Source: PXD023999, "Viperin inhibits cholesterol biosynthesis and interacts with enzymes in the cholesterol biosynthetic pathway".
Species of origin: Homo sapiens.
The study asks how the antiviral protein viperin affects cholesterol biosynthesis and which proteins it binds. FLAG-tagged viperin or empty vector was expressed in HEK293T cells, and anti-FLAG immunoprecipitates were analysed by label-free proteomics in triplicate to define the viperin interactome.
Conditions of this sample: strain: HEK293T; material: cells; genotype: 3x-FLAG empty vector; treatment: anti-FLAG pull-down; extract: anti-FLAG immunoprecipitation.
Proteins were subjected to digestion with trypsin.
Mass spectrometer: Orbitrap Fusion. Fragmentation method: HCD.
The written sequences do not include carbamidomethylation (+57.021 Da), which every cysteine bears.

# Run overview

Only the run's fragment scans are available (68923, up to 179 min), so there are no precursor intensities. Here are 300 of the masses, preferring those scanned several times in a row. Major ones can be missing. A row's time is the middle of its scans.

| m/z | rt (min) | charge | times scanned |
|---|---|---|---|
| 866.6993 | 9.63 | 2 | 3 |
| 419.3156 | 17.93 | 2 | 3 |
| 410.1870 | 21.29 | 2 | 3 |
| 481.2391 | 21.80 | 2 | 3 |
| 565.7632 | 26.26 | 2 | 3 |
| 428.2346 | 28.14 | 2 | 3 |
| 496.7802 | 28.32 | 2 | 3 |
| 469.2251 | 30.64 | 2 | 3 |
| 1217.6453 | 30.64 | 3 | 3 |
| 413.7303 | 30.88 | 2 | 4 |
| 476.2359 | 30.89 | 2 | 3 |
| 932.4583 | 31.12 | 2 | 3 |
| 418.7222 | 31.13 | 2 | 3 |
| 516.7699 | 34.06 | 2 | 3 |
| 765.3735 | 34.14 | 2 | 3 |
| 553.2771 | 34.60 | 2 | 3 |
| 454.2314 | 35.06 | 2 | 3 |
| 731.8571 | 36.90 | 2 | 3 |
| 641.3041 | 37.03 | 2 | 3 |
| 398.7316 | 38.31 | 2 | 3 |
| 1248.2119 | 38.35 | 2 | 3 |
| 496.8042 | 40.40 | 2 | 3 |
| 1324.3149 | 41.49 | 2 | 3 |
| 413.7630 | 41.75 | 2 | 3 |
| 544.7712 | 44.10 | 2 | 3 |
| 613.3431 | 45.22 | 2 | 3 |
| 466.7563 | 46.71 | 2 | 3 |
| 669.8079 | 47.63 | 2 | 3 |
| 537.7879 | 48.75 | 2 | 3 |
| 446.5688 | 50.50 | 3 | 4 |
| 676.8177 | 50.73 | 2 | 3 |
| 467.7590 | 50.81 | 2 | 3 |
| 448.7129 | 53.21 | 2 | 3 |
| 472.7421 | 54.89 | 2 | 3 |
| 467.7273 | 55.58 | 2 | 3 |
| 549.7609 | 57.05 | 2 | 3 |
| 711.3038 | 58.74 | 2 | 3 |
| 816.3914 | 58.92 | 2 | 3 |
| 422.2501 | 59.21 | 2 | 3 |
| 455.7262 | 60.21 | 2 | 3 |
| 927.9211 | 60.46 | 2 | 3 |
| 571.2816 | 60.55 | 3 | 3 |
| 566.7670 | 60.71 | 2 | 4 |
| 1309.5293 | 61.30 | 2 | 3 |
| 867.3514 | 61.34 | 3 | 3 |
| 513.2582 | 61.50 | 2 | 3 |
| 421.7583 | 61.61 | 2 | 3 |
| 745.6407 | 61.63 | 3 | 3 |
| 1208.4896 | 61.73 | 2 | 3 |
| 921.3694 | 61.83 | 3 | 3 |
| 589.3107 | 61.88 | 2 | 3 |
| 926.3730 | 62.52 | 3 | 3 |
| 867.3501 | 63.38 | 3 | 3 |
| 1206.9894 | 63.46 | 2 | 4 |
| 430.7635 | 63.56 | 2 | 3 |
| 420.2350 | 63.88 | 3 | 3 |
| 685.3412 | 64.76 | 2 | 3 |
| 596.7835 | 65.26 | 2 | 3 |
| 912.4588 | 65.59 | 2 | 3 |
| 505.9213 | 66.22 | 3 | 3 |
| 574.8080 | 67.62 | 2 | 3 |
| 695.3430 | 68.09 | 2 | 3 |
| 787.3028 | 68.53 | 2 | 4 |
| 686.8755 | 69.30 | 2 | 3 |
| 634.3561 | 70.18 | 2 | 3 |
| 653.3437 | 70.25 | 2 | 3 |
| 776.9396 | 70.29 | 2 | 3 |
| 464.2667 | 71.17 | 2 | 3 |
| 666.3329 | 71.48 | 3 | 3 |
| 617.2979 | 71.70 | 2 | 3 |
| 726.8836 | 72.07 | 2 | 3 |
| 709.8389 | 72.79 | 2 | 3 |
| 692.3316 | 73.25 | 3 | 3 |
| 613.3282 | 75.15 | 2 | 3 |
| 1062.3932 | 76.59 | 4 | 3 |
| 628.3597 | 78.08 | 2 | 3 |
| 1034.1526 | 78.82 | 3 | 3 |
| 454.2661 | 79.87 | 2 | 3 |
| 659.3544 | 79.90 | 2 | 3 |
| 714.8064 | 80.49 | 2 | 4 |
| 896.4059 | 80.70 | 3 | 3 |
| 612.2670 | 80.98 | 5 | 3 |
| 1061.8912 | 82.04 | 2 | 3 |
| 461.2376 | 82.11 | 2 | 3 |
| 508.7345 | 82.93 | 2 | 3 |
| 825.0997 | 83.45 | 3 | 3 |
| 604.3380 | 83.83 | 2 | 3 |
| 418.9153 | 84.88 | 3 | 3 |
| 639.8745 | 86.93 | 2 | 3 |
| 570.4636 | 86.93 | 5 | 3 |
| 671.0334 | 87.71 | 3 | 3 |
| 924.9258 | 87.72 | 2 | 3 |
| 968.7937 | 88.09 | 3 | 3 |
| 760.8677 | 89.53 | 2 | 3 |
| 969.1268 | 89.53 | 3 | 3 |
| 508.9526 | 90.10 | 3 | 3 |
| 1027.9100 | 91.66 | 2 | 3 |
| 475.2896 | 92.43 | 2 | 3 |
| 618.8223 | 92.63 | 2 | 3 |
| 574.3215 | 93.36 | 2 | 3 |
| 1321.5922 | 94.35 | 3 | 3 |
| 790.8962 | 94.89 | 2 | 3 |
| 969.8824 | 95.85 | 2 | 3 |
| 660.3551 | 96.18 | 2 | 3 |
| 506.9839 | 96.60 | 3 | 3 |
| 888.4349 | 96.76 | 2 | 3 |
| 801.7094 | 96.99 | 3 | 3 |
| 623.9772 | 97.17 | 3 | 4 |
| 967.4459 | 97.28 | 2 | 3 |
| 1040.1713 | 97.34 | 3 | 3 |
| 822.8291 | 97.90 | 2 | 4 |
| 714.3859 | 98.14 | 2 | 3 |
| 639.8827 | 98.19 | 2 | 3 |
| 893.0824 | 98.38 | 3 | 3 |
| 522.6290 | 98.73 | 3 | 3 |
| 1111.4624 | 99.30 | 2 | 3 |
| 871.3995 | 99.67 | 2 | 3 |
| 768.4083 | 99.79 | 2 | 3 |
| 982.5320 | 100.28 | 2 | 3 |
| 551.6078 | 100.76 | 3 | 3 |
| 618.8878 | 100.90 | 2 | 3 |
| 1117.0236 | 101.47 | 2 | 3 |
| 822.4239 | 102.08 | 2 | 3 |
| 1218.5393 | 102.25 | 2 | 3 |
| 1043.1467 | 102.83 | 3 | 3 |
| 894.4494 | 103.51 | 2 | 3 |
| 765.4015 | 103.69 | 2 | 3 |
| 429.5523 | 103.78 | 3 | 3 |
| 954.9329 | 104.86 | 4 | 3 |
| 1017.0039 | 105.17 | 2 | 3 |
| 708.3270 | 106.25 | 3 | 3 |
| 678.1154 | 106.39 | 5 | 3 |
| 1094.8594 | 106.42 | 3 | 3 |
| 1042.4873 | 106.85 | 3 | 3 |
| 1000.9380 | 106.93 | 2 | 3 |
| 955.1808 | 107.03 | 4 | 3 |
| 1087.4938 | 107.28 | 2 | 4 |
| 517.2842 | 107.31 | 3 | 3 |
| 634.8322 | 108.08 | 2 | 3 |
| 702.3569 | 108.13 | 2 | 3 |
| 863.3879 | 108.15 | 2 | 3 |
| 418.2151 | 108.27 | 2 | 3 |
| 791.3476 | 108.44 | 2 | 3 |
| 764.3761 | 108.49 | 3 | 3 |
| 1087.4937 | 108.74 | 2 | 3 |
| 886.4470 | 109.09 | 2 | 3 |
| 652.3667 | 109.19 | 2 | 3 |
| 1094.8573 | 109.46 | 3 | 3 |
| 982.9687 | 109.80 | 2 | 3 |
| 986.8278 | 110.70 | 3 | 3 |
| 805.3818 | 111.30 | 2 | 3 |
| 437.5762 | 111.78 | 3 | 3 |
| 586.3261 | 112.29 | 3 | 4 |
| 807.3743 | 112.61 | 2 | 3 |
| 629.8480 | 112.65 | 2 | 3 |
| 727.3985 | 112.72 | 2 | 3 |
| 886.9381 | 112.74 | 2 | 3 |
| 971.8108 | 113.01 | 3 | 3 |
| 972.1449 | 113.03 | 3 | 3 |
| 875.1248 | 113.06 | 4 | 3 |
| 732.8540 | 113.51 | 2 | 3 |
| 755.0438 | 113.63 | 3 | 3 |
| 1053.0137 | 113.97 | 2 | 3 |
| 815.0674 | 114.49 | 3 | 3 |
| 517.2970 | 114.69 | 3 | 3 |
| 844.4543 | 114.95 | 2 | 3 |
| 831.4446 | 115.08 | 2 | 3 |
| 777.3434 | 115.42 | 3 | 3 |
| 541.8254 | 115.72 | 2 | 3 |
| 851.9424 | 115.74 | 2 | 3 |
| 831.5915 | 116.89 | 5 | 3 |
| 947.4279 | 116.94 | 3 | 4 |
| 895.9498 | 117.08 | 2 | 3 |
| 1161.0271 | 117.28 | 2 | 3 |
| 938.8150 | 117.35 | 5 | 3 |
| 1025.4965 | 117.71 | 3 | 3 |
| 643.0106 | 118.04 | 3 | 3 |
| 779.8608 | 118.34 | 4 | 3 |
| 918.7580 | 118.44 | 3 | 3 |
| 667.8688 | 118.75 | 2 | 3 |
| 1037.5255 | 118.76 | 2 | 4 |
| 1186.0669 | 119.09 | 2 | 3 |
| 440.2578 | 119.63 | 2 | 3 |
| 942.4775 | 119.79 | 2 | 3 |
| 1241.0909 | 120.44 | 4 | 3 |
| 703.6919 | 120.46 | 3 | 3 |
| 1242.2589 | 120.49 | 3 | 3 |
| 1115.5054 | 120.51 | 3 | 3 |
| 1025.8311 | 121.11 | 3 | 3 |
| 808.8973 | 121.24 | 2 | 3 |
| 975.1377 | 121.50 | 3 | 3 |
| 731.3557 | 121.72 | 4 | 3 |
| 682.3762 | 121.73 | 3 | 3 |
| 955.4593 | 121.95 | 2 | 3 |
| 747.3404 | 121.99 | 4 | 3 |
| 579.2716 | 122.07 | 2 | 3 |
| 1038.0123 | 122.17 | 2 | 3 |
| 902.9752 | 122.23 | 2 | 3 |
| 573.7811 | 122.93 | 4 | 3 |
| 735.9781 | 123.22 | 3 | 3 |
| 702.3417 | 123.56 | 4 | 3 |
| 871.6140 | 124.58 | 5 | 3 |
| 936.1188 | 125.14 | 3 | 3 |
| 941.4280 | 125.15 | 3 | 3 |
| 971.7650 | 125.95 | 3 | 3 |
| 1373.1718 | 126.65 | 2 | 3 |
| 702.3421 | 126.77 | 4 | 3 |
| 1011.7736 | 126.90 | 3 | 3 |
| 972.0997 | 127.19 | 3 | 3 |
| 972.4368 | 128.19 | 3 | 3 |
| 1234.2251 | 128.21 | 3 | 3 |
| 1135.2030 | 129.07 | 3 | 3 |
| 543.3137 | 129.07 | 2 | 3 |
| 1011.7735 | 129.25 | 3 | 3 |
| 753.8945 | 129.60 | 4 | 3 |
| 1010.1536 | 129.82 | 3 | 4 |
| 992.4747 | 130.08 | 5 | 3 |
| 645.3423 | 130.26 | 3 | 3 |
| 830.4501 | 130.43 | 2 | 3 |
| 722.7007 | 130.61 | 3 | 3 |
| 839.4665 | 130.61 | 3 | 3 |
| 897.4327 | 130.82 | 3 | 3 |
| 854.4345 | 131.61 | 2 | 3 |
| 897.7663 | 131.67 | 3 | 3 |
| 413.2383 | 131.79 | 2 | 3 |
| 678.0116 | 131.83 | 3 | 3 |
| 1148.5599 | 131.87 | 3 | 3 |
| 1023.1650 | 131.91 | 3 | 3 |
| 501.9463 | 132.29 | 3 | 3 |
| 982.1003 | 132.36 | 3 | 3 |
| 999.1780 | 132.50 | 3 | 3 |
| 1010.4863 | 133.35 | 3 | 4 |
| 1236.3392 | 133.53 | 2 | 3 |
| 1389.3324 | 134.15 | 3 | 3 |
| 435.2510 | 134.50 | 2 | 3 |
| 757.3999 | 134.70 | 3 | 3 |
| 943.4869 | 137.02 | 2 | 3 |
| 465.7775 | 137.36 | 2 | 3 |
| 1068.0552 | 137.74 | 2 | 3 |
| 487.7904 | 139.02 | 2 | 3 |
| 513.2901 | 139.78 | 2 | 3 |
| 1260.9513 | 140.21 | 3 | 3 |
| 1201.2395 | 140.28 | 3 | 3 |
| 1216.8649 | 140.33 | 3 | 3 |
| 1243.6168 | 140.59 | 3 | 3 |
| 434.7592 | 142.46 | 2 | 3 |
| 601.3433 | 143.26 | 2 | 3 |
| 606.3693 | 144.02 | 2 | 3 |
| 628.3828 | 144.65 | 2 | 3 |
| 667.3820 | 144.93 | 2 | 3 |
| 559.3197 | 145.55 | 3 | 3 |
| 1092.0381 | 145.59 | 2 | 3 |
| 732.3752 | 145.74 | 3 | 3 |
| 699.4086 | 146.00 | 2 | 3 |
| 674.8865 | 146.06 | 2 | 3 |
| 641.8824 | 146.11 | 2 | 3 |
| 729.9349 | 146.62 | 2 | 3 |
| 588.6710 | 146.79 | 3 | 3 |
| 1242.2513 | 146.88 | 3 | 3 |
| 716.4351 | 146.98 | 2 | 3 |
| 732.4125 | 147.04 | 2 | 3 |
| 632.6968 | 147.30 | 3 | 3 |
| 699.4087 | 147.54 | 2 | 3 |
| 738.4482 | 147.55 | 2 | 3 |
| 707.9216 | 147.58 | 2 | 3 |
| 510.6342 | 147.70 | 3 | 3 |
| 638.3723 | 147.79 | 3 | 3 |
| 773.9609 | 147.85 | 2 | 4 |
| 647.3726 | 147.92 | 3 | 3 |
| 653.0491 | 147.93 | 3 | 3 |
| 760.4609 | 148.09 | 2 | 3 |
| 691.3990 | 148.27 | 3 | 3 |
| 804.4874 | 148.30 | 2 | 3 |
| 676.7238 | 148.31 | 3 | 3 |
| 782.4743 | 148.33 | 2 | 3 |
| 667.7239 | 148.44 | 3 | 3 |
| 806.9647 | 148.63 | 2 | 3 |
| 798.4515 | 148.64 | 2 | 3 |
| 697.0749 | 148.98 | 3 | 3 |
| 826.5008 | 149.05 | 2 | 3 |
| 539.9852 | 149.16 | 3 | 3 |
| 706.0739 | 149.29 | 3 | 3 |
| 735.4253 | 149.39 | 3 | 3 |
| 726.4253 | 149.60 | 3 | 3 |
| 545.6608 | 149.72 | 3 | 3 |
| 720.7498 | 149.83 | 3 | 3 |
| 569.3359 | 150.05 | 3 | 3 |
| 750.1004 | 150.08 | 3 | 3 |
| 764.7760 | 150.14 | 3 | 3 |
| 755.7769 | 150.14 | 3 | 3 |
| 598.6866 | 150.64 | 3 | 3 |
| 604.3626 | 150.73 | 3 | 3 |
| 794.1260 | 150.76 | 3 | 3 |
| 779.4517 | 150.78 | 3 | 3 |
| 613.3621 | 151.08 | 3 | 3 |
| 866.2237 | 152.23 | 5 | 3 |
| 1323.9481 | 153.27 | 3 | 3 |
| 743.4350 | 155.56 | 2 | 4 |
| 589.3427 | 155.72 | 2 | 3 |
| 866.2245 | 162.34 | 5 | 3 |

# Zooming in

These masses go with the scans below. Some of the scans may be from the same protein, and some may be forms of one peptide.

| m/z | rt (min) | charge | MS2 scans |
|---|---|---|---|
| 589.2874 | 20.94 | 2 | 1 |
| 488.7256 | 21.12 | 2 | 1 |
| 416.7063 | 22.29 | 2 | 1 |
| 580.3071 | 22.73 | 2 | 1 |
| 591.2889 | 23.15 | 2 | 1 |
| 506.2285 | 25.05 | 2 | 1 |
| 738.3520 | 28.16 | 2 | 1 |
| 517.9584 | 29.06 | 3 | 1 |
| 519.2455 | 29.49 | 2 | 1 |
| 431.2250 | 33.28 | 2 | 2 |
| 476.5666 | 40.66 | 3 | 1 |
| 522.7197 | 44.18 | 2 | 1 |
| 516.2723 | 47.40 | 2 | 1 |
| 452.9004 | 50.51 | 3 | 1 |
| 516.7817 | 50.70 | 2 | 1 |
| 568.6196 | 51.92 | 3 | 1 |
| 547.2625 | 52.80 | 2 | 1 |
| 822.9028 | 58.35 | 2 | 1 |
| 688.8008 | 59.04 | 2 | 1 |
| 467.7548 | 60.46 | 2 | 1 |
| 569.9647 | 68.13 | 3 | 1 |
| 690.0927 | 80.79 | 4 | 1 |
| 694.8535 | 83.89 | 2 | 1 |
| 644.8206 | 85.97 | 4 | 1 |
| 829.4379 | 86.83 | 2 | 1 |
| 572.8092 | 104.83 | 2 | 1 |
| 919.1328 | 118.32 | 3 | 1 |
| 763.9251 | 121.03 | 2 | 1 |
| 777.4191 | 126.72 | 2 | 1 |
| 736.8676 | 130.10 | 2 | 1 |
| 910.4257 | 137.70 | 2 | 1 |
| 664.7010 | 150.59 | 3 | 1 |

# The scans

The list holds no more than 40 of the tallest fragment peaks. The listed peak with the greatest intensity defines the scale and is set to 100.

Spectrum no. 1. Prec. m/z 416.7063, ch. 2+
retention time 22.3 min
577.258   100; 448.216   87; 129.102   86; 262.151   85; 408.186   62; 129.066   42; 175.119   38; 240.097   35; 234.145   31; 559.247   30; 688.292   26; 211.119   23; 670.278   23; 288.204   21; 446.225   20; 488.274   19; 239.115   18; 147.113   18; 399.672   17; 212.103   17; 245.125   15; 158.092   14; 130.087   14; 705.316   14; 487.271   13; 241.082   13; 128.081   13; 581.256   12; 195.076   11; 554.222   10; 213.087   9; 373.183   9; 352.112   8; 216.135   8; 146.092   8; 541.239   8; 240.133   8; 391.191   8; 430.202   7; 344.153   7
Match: EEKPDSK, highly likely, 95%
Source protein: Hsc70-interacting protein (ST13, P50502) (or a close relative)
Assignments:
129.102 → y1-H2O
130.087 → y1-NH3
147.113 → y1
216.135 → y2-H2O
234.145 → y2
241.082 → b2-H2O
408.186 → p-NH3(2+)
446.225 → y4
581.256 → b5-H2O
Likely interfering peptide: QQEGESR, 2+, precursor 417.19. Ions: y1 175.119, y2 262.151, y3 391.191, y4 448.216, y5 577.258, y6 705.316

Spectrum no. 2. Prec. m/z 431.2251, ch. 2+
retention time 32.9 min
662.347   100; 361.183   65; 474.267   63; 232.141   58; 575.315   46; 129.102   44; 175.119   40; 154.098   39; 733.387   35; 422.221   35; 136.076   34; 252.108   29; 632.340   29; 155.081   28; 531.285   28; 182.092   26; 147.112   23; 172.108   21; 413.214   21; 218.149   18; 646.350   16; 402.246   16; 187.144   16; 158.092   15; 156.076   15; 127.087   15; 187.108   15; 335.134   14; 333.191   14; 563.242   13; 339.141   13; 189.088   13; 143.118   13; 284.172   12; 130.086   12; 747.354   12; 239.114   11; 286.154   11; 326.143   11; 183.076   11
Match: QASTLEGR, almost certain, 99%
Source protein: Exosome complex exonuclease RRP44 (DIS3, Q9Y2L1)
Assignments:
158.092 → y1-NH3
172.108 → a2
175.119 → y1
182.092 → b2-H2O
183.076 → b2-NH3
189.088 → ST internal
232.141 → y2
361.183 → y3
422.221 → p-H2O(2+)
474.267 → y4
575.315 → y5
662.347 → y6
733.387 → y7

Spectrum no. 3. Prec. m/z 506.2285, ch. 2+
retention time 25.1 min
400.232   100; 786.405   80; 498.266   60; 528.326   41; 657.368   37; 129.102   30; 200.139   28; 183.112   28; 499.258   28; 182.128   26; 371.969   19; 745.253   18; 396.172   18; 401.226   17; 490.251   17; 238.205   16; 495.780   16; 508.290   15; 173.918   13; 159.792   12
Match: CYCKPQR, highly likely, 90%
Source protein: Isoform N-HOP1 of Pituitary adenylate cyclase-activating polypeptide type I receptor (ADCYAP1R1, P41586-2)
Assignments:
400.232 → y3
528.326 → y4

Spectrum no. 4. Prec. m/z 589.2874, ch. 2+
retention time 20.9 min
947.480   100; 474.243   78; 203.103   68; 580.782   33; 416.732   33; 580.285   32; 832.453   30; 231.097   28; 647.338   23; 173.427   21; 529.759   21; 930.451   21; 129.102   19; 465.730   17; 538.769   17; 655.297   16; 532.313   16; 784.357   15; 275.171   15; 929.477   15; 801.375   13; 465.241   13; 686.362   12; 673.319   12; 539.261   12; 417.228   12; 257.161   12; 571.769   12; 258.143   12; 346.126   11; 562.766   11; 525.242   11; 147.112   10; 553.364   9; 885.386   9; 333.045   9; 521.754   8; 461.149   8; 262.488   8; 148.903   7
Match: TEN(deam)GKDKEQK, almost certain, 99%
Source protein: Thyroid hormone receptor-associated protein 3 (THRAP3, Q9Y2W1)
Assignments:
129.102 → y1-H2O
147.112 → y1
203.103 → a2
231.097 → b2
257.161 → y2-H2O
258.143 → y2-NH3
275.171 → y2
346.126 → b3
416.732 → y7(2+)
465.241 → y8-H2O(2+)
465.730 → y8-NH3(2+)
474.243 → y8(2+)
529.759 → y9-H2O(2+)
532.313 → y4
538.769 → y9(2+)
580.285 → p-H2O(2+)
580.782 → p-NH3(2+)
647.338 → y5
832.453 → y7
885.386 → b8-H2O
929.477 → y8-H2O
930.451 → y8-NH3
947.480 → y8

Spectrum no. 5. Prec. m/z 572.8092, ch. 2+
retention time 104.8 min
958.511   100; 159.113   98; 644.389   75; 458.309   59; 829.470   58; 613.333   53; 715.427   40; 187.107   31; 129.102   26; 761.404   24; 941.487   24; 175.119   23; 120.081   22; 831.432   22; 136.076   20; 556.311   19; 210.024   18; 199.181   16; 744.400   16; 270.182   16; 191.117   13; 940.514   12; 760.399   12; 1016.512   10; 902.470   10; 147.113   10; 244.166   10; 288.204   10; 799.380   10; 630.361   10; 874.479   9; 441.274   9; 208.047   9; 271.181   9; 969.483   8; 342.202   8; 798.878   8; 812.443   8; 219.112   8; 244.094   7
Match: SVENAWGILR, almost certain, 99%
Source protein: Eukaryotic translation initiation factor 3 subunit D (EIF3D, O15371)
Assignments:
159.113 → a2
175.119 → y1
187.107 → b2
244.094 → EN internal
288.204 → y2
458.309 → y4
644.389 → y5
715.427 → y6
812.443 → y7-NH3
829.470 → y7
941.487 → y8-NH3
958.511 → y8

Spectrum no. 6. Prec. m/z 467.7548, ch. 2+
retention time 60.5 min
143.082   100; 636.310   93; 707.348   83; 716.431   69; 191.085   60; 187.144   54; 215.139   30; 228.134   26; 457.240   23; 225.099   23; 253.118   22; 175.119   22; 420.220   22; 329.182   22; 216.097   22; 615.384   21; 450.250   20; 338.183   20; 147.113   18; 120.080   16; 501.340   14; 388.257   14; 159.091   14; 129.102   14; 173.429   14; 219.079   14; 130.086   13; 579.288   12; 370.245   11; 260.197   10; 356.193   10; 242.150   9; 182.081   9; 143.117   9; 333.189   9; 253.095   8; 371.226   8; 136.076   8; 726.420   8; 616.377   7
Match: SMTNLQIK, almost certain, 99%
Source protein: ATP-dependent RNA helicase DDX19A (DDX19A, Q9NUU7)
Assignments:
129.102 → y1-H2O
130.086 → y1-NH3
147.113 → y1
191.085 → a2
219.079 → b2
260.197 → y2
329.182 → TNL internal
356.193 → NLQ internal
370.245 → y3-H2O
371.226 → y3-NH3
388.257 → y3
457.240 → TNLQ internal
501.340 → y4
615.384 → y5
716.431 → y6

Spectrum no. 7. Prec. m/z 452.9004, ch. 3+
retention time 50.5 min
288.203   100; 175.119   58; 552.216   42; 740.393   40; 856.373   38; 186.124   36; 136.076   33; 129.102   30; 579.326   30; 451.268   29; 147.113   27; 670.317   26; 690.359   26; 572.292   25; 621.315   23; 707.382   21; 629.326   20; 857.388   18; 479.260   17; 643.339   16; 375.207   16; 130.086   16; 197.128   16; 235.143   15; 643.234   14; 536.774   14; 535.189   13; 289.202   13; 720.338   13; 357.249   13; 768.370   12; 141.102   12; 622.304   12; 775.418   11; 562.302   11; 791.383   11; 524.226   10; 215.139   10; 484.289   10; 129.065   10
Match: NVADATRPEDLR, almost certain, 99%
Source protein: Serine/arginine-rich splicing factor 12 (SRSF12, Q8WXF0)
Assignments:
175.119 → y1
186.124 → a2
288.203 → y2
479.260 → y8(2+)
536.774 → y9(2+)
572.292 → y10(2+)
629.326 → y5

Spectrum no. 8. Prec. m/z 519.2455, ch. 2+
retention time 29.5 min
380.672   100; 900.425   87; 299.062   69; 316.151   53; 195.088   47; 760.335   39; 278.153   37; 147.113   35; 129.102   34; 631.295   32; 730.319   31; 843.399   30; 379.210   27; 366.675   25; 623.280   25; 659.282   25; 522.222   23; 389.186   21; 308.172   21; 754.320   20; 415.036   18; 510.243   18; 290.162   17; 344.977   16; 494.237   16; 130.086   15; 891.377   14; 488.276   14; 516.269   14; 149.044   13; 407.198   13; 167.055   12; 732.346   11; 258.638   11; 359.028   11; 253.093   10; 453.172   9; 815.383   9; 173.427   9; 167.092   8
Match: HGLAHDEMK, almost certain, 99%
Source protein: Thyroid hormone receptor-associated protein 3 (THRAP3, Q9Y2W1)
Assignments:
129.102 → y1-H2O
130.086 → y1-NH3
147.113 → y1
167.092 → a2
195.088 → b2
253.093 → HD internal
258.638 → b5(2+)
278.153 → y2
290.162 → b3-H2O
308.172 → b3
316.151 → b6(2+)
379.210 → b4
380.672 → b7(2+)
389.186 → y3-H2O
407.198 → y3
453.172 → AHDE internal
488.276 → a5
510.243 → p-H2O(2+)
516.269 → b5
522.222 → y4
631.295 → b6
659.282 → y5
730.319 → y6
732.346 → a7
760.335 → b7
843.399 → y7
891.377 → b8
900.425 → y8

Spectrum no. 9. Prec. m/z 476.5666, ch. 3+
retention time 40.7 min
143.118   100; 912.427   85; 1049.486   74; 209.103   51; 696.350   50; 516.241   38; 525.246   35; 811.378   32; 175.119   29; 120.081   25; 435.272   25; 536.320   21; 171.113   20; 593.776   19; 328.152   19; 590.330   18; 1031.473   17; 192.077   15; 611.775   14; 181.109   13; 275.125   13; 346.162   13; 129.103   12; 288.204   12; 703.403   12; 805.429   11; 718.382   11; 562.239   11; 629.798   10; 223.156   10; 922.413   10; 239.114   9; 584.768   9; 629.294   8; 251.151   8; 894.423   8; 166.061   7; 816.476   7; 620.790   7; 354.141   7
Match: AVAHHTDCTFIR, almost certain, 99%
Source protein: 26S proteasome regulatory subunit 8 (PSMC5, P62195)
Assignments:
120.081 → Imm-F
143.118 → a2
171.113 → b2
175.119 → y1
181.109 → AH-CO internal
209.103 → AH internal
239.114 → HT internal
275.125 → HH internal
288.204 → y2
346.162 → AHH internal
354.141 → HTD internal
435.272 → y3
516.241 → y8-H2O(2+)
525.246 → y8(2+)
536.320 → y4
584.768 → y9-H2O(2+)
593.776 → y9(2+)
629.294 → y10(2+)
629.798 → y10(2+) iso1
696.350 → y5
811.378 → y6
894.423 → y7-H2O
912.427 → y7
1031.473 → y8-H2O
1049.486 → y8

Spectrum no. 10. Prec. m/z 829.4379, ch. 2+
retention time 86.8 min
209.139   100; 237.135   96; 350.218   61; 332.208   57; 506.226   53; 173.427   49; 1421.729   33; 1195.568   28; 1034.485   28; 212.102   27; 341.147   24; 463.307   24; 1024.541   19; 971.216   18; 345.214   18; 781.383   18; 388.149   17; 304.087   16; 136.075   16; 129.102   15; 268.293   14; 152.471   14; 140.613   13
Match: HVILGTQQFKPNEF, highly likely, 90%
Source protein: Eukaryotic translation initiation factor 3 subunit D (EIF3D, O15371)
Assignments:
209.139 → a2
212.102 → PN internal
237.135 → b2
332.208 → b3-H2O
341.147 → PNE internal
350.218 → b3
463.307 → b4
506.226 → y4
781.383 → y6
1024.541 → b9
1195.568 → y10
1421.729 → y12

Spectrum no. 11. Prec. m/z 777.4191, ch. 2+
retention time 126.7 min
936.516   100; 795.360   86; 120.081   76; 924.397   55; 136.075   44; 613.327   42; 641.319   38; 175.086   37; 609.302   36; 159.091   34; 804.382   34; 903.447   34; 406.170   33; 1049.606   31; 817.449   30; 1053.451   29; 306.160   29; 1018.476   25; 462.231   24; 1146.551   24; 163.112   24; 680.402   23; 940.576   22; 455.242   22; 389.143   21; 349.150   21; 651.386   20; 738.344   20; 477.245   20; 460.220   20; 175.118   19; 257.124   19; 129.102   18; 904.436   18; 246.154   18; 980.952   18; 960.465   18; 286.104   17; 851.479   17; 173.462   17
Match: NSFGVIPSTPLAIHT, more likely than not, 80%; else another sequence or form, less likely, 20%
Source protein: AP-2 complex subunit beta (AP2B1, P63010), if the peptide is right
Assignments:
120.081 → Imm-F
257.124 → y2
349.150 → b3
389.143 → b4-NH3
406.170 → b4
651.386 → y6
903.447 → b9
936.516 → y9
1049.606 → y10

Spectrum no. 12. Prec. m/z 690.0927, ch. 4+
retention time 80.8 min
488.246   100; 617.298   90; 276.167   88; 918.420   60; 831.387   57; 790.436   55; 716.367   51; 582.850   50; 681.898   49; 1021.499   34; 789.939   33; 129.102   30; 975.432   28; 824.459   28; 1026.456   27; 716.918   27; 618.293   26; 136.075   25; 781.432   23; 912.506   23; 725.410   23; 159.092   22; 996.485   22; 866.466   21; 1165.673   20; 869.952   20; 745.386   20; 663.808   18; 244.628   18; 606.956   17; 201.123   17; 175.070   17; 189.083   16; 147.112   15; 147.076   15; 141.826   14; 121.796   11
Match: KLGPGRPLPTFPTSECTSDVEPDTR, almost certain, 99%
Source protein: ATP-dependent RNA helicase DDX54 (DDX54, Q8TDD1)
Assignments:
244.628 → y4(2+)
276.167 → y2
488.246 → y4
582.850 → b11(2+)
617.298 → y5
681.898 → b13(2+)
716.367 → y6
725.410 → b14(2+)
781.432 → b15-NH3(2+)
789.939 → b15(2+)
790.436 → b15(2+) iso1
831.387 → y7
869.952 → b16(2+)
918.420 → y8
1021.499 → b19(2+)
1026.456 → y18(2+)

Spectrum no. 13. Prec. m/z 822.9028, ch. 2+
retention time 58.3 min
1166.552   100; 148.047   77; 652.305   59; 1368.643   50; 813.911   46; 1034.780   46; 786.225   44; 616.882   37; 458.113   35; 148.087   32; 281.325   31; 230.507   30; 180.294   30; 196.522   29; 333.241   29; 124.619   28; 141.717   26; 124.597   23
Match: none found

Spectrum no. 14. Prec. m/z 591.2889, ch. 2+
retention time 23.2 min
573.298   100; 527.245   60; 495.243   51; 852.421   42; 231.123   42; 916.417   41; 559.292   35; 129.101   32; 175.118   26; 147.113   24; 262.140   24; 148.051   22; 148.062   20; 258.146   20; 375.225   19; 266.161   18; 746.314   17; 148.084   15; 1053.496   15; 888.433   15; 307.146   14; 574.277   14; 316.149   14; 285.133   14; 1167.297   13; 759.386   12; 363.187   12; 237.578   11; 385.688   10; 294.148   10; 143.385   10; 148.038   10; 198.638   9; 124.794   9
Match: KHGLAHDEM(ox)K, almost certain, 99%
Source protein: Thyroid hormone receptor-associated protein 3 (THRAP3, Q9Y2W1)
Assignments:
129.101 → y1-H2O
147.113 → y1
266.161 → b2
294.148 → y2
495.243 → y9-CH4SO(2+)
527.245 → y9(2+)
559.292 → p-CH4SO(2+)
746.314 → y6
759.386 → b7
852.421 → y8-CH4SO
888.433 → b8
916.417 → y8

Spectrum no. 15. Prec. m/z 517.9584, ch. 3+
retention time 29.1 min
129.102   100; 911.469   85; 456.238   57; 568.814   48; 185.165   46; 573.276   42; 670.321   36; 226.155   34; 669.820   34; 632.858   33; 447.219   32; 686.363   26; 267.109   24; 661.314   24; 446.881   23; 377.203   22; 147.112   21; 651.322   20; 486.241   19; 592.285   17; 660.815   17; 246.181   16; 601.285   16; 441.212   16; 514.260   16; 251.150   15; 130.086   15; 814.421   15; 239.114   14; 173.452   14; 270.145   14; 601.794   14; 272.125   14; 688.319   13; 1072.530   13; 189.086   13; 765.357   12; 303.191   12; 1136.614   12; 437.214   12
Match: STVKPKPQLSHSSR, almost certain, 99%
Source protein: E3 ubiquitin-protein ligase RBBP6 (RBBP6, Q7Z6E9)
Assignments:
189.086 → b2
270.145 → b3-H2O
456.238 → y8(2+)
486.241 → y4
568.814 → y10(2+)
573.276 → y5
632.858 → y11(2+)
686.363 → y6
814.421 → y7
911.469 → y8
1136.614 → y10

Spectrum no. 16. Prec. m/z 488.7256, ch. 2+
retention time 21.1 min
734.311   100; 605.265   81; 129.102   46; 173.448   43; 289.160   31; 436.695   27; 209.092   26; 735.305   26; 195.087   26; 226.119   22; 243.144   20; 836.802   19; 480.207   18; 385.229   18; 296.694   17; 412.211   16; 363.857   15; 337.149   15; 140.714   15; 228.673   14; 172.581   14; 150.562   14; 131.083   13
Match: NKEGSGDGGR, highly likely, 90%
Source protein: Threonine--tRNA ligase 1, cytoplasmic (TARS1, P26639)
Assignments:
226.119 → b2-NH3
243.144 → b2
289.160 → y3
480.207 → p-NH3(2+)
605.265 → y7
734.311 → y8

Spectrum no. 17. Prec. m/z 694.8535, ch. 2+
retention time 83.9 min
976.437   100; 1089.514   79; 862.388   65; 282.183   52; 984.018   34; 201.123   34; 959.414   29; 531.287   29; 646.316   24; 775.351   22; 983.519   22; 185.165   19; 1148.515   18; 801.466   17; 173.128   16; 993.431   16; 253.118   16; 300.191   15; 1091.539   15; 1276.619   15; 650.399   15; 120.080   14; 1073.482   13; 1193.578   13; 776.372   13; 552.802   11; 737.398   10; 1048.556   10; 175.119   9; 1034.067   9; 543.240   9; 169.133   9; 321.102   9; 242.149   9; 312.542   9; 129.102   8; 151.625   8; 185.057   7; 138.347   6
Match: LSVLNSEDELNR, almost certain, 99%
Source protein: Msx2-interacting protein (SPEN, Q96T58)
Assignments:
173.128 → a2
175.119 → y1
201.123 → b2
282.183 → b3-H2O
300.191 → b3
531.287 → y4
646.316 → y5
775.351 → y6
862.388 → y7
959.414 → y8-NH3
976.437 → y8
1089.514 → y9

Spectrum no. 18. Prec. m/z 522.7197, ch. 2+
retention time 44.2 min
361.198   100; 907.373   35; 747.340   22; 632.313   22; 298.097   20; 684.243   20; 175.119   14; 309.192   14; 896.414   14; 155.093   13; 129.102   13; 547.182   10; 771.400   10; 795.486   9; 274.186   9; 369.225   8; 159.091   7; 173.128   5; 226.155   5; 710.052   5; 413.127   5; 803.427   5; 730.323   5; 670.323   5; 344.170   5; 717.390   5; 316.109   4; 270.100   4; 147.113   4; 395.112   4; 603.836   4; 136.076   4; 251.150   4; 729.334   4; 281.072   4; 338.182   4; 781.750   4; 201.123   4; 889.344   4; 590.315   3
Match: HCN(deam)GVDWR, almost certain, 99%
Source protein: Eukaryotic translation initiation factor 3 subunit D (EIF3D, O15371)
Assignments:
159.091 → Imm-W
175.119 → y1
270.100 → a2
298.097 → b2
344.170 → y2-NH3
361.198 → y2
395.112 → b3-H2O
413.127 → b3
632.313 → y5
684.243 → b6
729.334 → y6-H2O
730.323 → y6-NH3
747.340 → y6
907.373 → y7

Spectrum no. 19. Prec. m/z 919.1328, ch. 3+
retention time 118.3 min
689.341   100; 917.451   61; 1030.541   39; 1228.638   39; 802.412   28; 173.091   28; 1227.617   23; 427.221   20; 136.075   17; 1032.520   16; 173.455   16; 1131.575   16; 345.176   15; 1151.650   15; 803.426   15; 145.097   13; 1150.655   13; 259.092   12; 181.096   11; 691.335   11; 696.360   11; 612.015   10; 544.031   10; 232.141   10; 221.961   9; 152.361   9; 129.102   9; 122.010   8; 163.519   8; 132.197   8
Match: TAEPLLDKESISENPTLDLPCSIGR, highly likely, 90%
Source protein: Metal-response element-binding transcription factor 2 (MTF2, Q9Y483)
Assignments:
145.097 → a2
173.091 → b2
232.141 → y2
345.176 → y6(2+)
427.221 → PTLD internal
689.341 → y6
802.412 → y7
917.451 → y8
1030.541 → y9
1131.575 → y10
1227.617 → y22(2+)
1228.638 → y11

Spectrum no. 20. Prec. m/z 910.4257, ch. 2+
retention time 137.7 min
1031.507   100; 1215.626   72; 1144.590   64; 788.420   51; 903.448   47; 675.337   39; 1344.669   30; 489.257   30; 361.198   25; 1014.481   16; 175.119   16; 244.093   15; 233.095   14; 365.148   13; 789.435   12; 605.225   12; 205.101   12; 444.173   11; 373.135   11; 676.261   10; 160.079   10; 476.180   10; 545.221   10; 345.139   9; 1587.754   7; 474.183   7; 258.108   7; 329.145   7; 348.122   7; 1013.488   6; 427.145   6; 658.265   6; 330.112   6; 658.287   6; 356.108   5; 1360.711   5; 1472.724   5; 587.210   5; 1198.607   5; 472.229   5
Match: MTDQEAIQDLWQWR, almost certain, 99%
Source protein: Nucleophosmin (NPM1, P06748)
Assignments:
175.119 → y1
205.101 → a2
233.095 → b2
244.093 → DQ internal
258.108 → QE internal
329.145 → QEA internal
330.112 → b3-H2O
345.139 → TDQ internal
348.122 → b3
361.198 → y2
373.135 → DQE internal
444.173 → DQEA internal
472.229 → y3-NH3
474.183 → TDQE internal
476.180 → b4
489.257 → y3
587.210 → b5-H2O
605.225 → b5
675.337 → y4
676.261 → b6
788.420 → y5
903.448 → y6
1013.488 → y7-H2O
1014.481 → y7-NH3
1031.507 → y7
1144.590 → y8
1198.607 → y9-NH3
1215.626 → y9
1344.669 → y10
1472.724 → y11
1587.754 → y12

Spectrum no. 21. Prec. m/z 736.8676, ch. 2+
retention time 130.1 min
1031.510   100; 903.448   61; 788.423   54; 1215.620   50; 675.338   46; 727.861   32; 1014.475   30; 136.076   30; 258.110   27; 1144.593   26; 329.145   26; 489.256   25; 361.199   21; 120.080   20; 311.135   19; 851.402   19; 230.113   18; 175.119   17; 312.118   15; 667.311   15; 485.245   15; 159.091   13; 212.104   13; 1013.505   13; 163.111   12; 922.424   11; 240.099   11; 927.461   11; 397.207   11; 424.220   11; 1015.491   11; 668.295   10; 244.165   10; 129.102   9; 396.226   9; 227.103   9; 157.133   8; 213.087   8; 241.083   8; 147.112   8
Against scan 20, the neutral mass is about 347.12 Da lighter. The peaks in common include that scan's y2, y3, y4, y5, y6, y7, y8 and y9. Moved by the same mass: that scan's b5 to 258.110 (b2 here), b6 to 329.145 (b3 here).
Match: QEAIQDLWQWR, almost certain, 99%
Source protein: Nucleophosmin (NPM1, P06748)
Assignments:
159.091 → Imm-W
175.119 → y1
230.113 → a2
240.099 → b2-H2O
241.083 → b2-NH3
258.110 → b2
311.135 → b3-H2O
312.118 → b3-NH3
329.145 → b3
361.199 → y2
424.220 → b4-H2O
489.256 → y3
667.311 → b6-H2O
668.295 → b6-NH3
675.338 → y4
727.861 → p-H2O(2+)
788.423 → y5
903.448 → y6
1013.505 → y7-H2O
1014.475 → y7-NH3
1031.510 → y7
1144.593 → y8
1215.620 → y9

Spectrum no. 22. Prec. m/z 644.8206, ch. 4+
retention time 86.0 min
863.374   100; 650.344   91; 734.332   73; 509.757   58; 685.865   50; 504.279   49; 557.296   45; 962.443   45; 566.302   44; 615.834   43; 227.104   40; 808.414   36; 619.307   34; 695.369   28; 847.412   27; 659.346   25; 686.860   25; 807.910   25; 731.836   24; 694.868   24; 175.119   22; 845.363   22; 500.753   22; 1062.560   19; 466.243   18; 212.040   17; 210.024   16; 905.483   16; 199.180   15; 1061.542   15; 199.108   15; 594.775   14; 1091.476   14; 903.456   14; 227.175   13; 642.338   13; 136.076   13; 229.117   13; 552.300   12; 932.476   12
Match: NPDRPTHLSLVSAPEVEDDSLER, almost certain, 99%
Source protein: ATP-dependent RNA helicase DHX8 (DHX8, Q14562)
Assignments:
175.119 → y1
199.108 → PT internal
227.104 → PE internal
229.117 → EV internal
466.243 → b8(2+)
500.753 → b9-H2O(2+)
504.279 → y4
509.757 → b9(2+)
557.296 → b10-H2O(2+)
566.302 → b10(2+)
594.775 → y10(2+)
615.834 → b11(2+)
619.307 → y5
650.344 → b12-H2O(2+)
659.346 → b12(2+)
685.865 → b13-H2O(2+)
694.868 → b13(2+)
695.369 → b13(2+) iso1
734.332 → y6
807.910 → b15(2+)
808.414 → b15(2+) iso1
845.363 → y7-H2O
863.374 → y7
962.443 → y8
1091.476 → y9

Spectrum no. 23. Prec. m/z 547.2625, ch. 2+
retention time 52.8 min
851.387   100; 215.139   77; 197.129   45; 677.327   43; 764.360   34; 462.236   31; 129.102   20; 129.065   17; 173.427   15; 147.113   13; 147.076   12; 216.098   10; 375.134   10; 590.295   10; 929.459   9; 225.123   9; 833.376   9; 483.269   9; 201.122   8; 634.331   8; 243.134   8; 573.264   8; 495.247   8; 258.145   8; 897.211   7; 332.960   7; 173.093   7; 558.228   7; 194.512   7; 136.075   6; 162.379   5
Match: EISSSQWEK, almost certain, 99%
Source protein: Origin recognition complex subunit 5 (ORC5, O43913)
Assignments:
129.102 → y1-H2O
147.113 → y1
201.122 → IS internal
215.139 → a2
216.098 → SQ internal
225.123 → b2-H2O
243.134 → b2
258.145 → y2-H2O
462.236 → y3
573.264 → y4-NH3
590.295 → y4
677.327 → y5
764.360 → y6
833.376 → y7-H2O
851.387 → y7

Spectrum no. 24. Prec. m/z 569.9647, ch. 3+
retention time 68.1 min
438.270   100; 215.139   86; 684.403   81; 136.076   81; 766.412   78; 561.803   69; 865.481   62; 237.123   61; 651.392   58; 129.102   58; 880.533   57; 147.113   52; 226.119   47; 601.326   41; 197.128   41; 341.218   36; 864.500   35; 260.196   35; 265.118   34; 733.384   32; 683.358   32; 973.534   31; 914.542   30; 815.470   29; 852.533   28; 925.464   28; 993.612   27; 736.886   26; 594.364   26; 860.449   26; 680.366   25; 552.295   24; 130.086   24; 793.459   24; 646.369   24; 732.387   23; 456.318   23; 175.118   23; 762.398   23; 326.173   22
Match: unassigned

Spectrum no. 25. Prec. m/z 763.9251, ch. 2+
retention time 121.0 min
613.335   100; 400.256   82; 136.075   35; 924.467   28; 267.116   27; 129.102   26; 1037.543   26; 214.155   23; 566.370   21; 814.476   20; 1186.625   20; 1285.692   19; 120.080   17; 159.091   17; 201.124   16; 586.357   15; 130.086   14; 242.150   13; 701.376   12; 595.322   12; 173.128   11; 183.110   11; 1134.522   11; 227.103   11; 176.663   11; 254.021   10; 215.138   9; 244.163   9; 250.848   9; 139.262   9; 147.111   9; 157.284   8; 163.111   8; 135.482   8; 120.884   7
Match: QLVSDGLLDSVPGVK, almost certain, 99%
Source protein: BEN domain-containing protein 3 (BEND3, Q5T5X7)
Assignments:
129.102 → y1-H2O
130.086 → y1-NH3
147.111 → y1
214.155 → a2
242.150 → b2
400.256 → y4
586.357 → y6
701.376 → y7
814.476 → y8
924.467 → b9-NH3
1186.625 → y12
1285.692 → y13

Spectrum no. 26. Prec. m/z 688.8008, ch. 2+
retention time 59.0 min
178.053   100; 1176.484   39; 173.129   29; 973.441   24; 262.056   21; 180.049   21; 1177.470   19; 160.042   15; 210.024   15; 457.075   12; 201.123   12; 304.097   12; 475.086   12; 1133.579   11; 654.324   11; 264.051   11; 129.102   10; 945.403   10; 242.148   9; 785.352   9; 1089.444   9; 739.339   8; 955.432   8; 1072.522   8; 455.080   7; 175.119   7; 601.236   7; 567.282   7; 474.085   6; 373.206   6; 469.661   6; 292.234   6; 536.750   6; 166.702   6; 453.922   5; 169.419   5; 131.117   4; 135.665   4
Match: TVSGSCMSTGFSR, almost certain, 99%
Source protein: BRCA1-A complex subunit Abraxas 1 (ABRAXAS1, Q6UWZ7)
Assignments:
173.129 → a2
175.119 → y1
201.123 → b2
567.282 → y5
654.324 → y6
785.352 → y7
945.403 → y8
1089.444 → y10
1176.484 → y11

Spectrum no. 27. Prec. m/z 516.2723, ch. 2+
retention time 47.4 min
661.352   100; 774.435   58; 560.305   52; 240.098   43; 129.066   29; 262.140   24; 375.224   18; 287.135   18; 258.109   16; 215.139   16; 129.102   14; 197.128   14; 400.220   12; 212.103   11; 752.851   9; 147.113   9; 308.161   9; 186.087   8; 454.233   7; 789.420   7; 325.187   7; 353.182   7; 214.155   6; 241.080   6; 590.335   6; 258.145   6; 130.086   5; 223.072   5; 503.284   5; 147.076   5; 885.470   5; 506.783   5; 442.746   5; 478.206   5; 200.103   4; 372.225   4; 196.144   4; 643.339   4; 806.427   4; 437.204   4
Match: EQITGQIDK, almost certain, 99%
Source protein: E3 ubiquitin-protein ligase RBBP6 (RBBP6, Q7Z6E9)
Assignments:
129.102 → y1-H2O
130.086 → y1-NH3
147.113 → y1
186.087 → GQ internal
197.128 → IT-H2O internal
215.139 → IT internal
240.098 → b2-H2O
241.080 → b2-NH3
258.109 → b2
262.140 → y2
287.135 → TGQ internal
353.182 → b3-H2O
375.224 → y3
400.220 → QITG internal
442.746 → y8-H2O(2+)
454.233 → b4-H2O
503.284 → y4
560.305 → y5
643.339 → y6-H2O
661.352 → y6
774.435 → y7
885.470 → y8-NH3

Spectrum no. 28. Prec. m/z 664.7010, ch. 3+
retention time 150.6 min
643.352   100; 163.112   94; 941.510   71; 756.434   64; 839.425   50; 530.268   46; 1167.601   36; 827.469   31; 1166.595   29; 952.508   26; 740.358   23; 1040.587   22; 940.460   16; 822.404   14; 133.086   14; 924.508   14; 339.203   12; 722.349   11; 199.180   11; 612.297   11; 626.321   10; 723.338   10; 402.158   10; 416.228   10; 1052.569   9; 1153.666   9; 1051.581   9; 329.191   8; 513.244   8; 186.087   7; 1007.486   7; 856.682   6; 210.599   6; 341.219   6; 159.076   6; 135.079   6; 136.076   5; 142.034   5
Match: TGENPLQVLVNAIINSGPR, almost certain, 99%
Source protein: Small ribosomal subunit protein uS7 (RPS5, P46782)
Assignments:
159.076 → b2
186.087 → NA internal
329.191 → y3
339.203 → PLQ internal
341.219 → LQV internal
402.158 → b4
416.228 → y4
513.244 → y5-NH3
530.268 → y5
612.297 → b6
626.321 → y6-NH3
643.352 → y6
722.349 → b7-H2O
723.338 → b7-NH3
740.358 → b7
756.434 → y7
822.404 → b8-NH3
827.469 → y8
839.425 → b8
924.508 → a9
941.510 → y9
952.508 → b9
1040.587 → y10
1051.581 → b10
1153.666 → y11

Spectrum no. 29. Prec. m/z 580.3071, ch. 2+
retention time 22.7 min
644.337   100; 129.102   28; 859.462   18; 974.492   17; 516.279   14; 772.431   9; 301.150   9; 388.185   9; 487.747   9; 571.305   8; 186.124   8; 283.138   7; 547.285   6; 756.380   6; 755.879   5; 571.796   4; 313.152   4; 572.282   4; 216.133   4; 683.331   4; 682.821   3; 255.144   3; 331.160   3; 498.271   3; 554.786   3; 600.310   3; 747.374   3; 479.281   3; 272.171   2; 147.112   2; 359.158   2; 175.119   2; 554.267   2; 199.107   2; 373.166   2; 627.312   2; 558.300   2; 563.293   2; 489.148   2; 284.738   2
Match: GKDSKPSSTPR, almost certain, 99%
Source protein: Nucleophosmin (NPM1, P06748)
Assignments:
175.119 → y1
186.124 → b2
199.107 → TP internal
216.133 → SK internal
255.144 → y2-NH3
272.171 → y2
283.138 → b3-H2O
301.150 → b3
313.152 → KDS-H2O internal
331.160 → KDS internal
388.185 → b4
487.747 → y9(2+)
498.271 → b5-H2O
516.279 → b5
547.285 → y5
571.305 → p-H2O(2+)
571.796 → p-NH3(2+)
627.312 → y6-NH3
644.337 → y6
683.331 → b7-NH3
772.431 → y7
859.462 → y8
974.492 → y9

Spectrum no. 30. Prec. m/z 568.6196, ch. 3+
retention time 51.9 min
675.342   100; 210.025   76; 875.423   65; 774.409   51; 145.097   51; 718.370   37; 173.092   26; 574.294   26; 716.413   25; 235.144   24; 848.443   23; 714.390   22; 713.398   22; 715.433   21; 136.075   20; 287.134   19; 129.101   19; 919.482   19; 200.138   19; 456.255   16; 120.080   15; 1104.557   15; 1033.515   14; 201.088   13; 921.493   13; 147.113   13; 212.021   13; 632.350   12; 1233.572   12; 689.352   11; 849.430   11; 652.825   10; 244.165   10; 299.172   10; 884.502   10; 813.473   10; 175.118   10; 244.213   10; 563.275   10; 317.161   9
Match: TANLAEANASEEDKIK, almost certain, 99%
Source protein: E3 ubiquitin-protein ligase RBBP6 (RBBP6, Q7Z6E9)
Assignments:
129.101 → y1-H2O
145.097 → a2
147.113 → y1
173.092 → b2
287.134 → b3
299.172 → ANL internal
632.350 → y5
652.825 → y12(2+)
848.443 → y7
919.482 → y8
1033.515 → y9
1104.557 → y10
1233.572 → y11

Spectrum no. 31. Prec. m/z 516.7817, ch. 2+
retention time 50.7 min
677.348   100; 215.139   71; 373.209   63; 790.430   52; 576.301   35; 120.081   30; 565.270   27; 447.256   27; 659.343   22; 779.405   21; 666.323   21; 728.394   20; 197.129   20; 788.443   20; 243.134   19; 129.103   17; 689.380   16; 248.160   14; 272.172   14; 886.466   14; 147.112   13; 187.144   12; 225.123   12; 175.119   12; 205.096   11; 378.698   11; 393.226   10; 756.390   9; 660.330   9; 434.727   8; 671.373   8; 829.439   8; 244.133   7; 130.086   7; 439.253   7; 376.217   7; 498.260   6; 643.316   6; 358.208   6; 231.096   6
Match: ELITEAQTK, almost certain, 99%
Source protein: Nucleolar MIF4G domain-containing protein 1 (NOM1, Q5C9Z4)
Assignments:
129.103 → y1-H2O
130.086 → y1-NH3
147.112 → y1
215.139 → a2
225.123 → b2-H2O
231.096 → TE internal
243.134 → b2
248.160 → y2
358.208 → y3-H2O
376.217 → y3
439.253 → b4-H2O
447.256 → y4
576.301 → y5
659.343 → y6-H2O
660.330 → y6-NH3
677.348 → y6
790.430 → y7

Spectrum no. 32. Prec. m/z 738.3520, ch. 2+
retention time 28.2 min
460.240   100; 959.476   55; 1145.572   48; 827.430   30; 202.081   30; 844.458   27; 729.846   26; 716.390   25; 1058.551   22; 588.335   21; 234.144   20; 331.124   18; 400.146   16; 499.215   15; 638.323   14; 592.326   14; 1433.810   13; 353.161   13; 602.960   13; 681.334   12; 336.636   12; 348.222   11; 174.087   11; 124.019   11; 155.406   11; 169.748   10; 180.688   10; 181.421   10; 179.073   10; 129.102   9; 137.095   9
Match: NSESVDQGAKPESK, almost certain, 99%
Source protein: Protein FAM114A2 (FAM114A2, Q9NRY5)
Assignments:
129.102 → y1-H2O
174.087 → a2
202.081 → b2
234.144 → y2
331.124 → b3
400.146 → b4-H2O
460.240 → y4
499.215 → b5-H2O
588.335 → y5
681.334 → y13(2+)
716.390 → y7
729.846 → p-NH3(2+)
827.430 → y8-NH3
844.458 → y8
959.476 → y9
1058.551 → y10
1145.572 → y11

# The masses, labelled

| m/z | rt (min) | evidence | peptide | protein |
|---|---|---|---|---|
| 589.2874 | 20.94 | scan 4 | TEN(deam)GKDKEQK | THRAP3 |
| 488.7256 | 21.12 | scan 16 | NKEGSGDGGR | TARS1 |
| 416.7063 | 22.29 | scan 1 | EEKPDSK | ST13 (or a close relative) |
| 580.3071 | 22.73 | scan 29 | GKDSKPSSTPR | NPM1 |
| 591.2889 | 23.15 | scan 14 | KHGLAHDEM(ox)K | THRAP3 |
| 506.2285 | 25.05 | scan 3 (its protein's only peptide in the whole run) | CYCKPQR | ADCYAP1R1 (rests on one peptide) |
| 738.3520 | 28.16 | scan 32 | NSESVDQGAKPESK | FAM114A2 |
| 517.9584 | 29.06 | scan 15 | STVKPKPQLSHSSR | RBBP6 |
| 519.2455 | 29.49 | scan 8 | HGLAHDEMK | THRAP3 |
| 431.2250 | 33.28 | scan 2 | QASTLEGR | DIS3 |
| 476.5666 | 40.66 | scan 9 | AVAHHTDCTFIR | PSMC5 |
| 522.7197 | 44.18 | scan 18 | HCN(deam)GVDWR | EIF3D |
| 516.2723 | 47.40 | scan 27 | EQITGQIDK | RBBP6 |
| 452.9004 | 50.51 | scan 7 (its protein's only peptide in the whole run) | NVADATRPEDLR | SRSF12 (rests on one peptide) |
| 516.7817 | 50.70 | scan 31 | ELITEAQTK | NOM1 |
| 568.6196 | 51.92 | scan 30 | TANLAEANASEEDKIK | RBBP6 |
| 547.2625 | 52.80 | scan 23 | EISSSQWEK | ORC5 |
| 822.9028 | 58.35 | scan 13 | unassigned | - |
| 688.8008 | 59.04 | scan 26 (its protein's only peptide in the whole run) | TVSGSCMSTGFSR | ABRAXAS1 (rests on one peptide) |
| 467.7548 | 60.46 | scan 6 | SMTNLQIK | DDX19A |
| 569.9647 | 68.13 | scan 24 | unassigned | - |
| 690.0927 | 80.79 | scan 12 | KLGPGRPLPTFPTSECTSDVEPDTR | DDX54 |
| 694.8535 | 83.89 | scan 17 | LSVLNSEDELNR | SPEN |
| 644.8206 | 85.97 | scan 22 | NPDRPTHLSLVSAPEVEDDSLER | DHX8 |
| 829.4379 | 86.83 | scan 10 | HVILGTQQFKPNEF | EIF3D |
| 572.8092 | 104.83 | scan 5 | SVENAWGILR | EIF3D |
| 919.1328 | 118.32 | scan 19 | TAEPLLDKESISENPTLDLPCSIGR | MTF2 |
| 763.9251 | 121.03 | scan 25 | QLVSDGLLDSVPGVK | BEND3 |
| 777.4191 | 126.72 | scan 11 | NSFGVIPSTPLAIHT (uncertain) | AP2B1, if the peptide is right |
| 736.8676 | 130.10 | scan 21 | QEAIQDLWQWR | NPM1 |
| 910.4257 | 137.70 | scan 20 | MTDQEAIQDLWQWR | NPM1 |
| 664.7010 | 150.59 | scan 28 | TGENPLQVLVNAIINSGPR | RPS5 |

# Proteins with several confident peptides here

- Scans 4, 8 and 14: 3 peptides of Thyroid hormone receptor-associated protein 3 (THRAP3, Q9Y2W1). These scans cover residues 354-363 and 688-697 of its 955 residues.
- Scans 5, 10 and 18: 3 peptides of Eukaryotic translation initiation factor 3 subunit D (EIF3D, O15371). These scans cover residues 403-410, 463-476 and 483-492 of its 548 residues.
- Scans 15, 27 and 30: 3 peptides of E3 ubiquitin-protein ligase RBBP6 (RBBP6, Q7Z6E9). These scans cover residues 117-132 and 1601-1623 of its 1792 residues.
- Scans 20, 21 and 29: 3 peptides of Nucleophosmin (NPM1, P06748). These scans cover residues 211-221 and 278-291 of its 294 residues.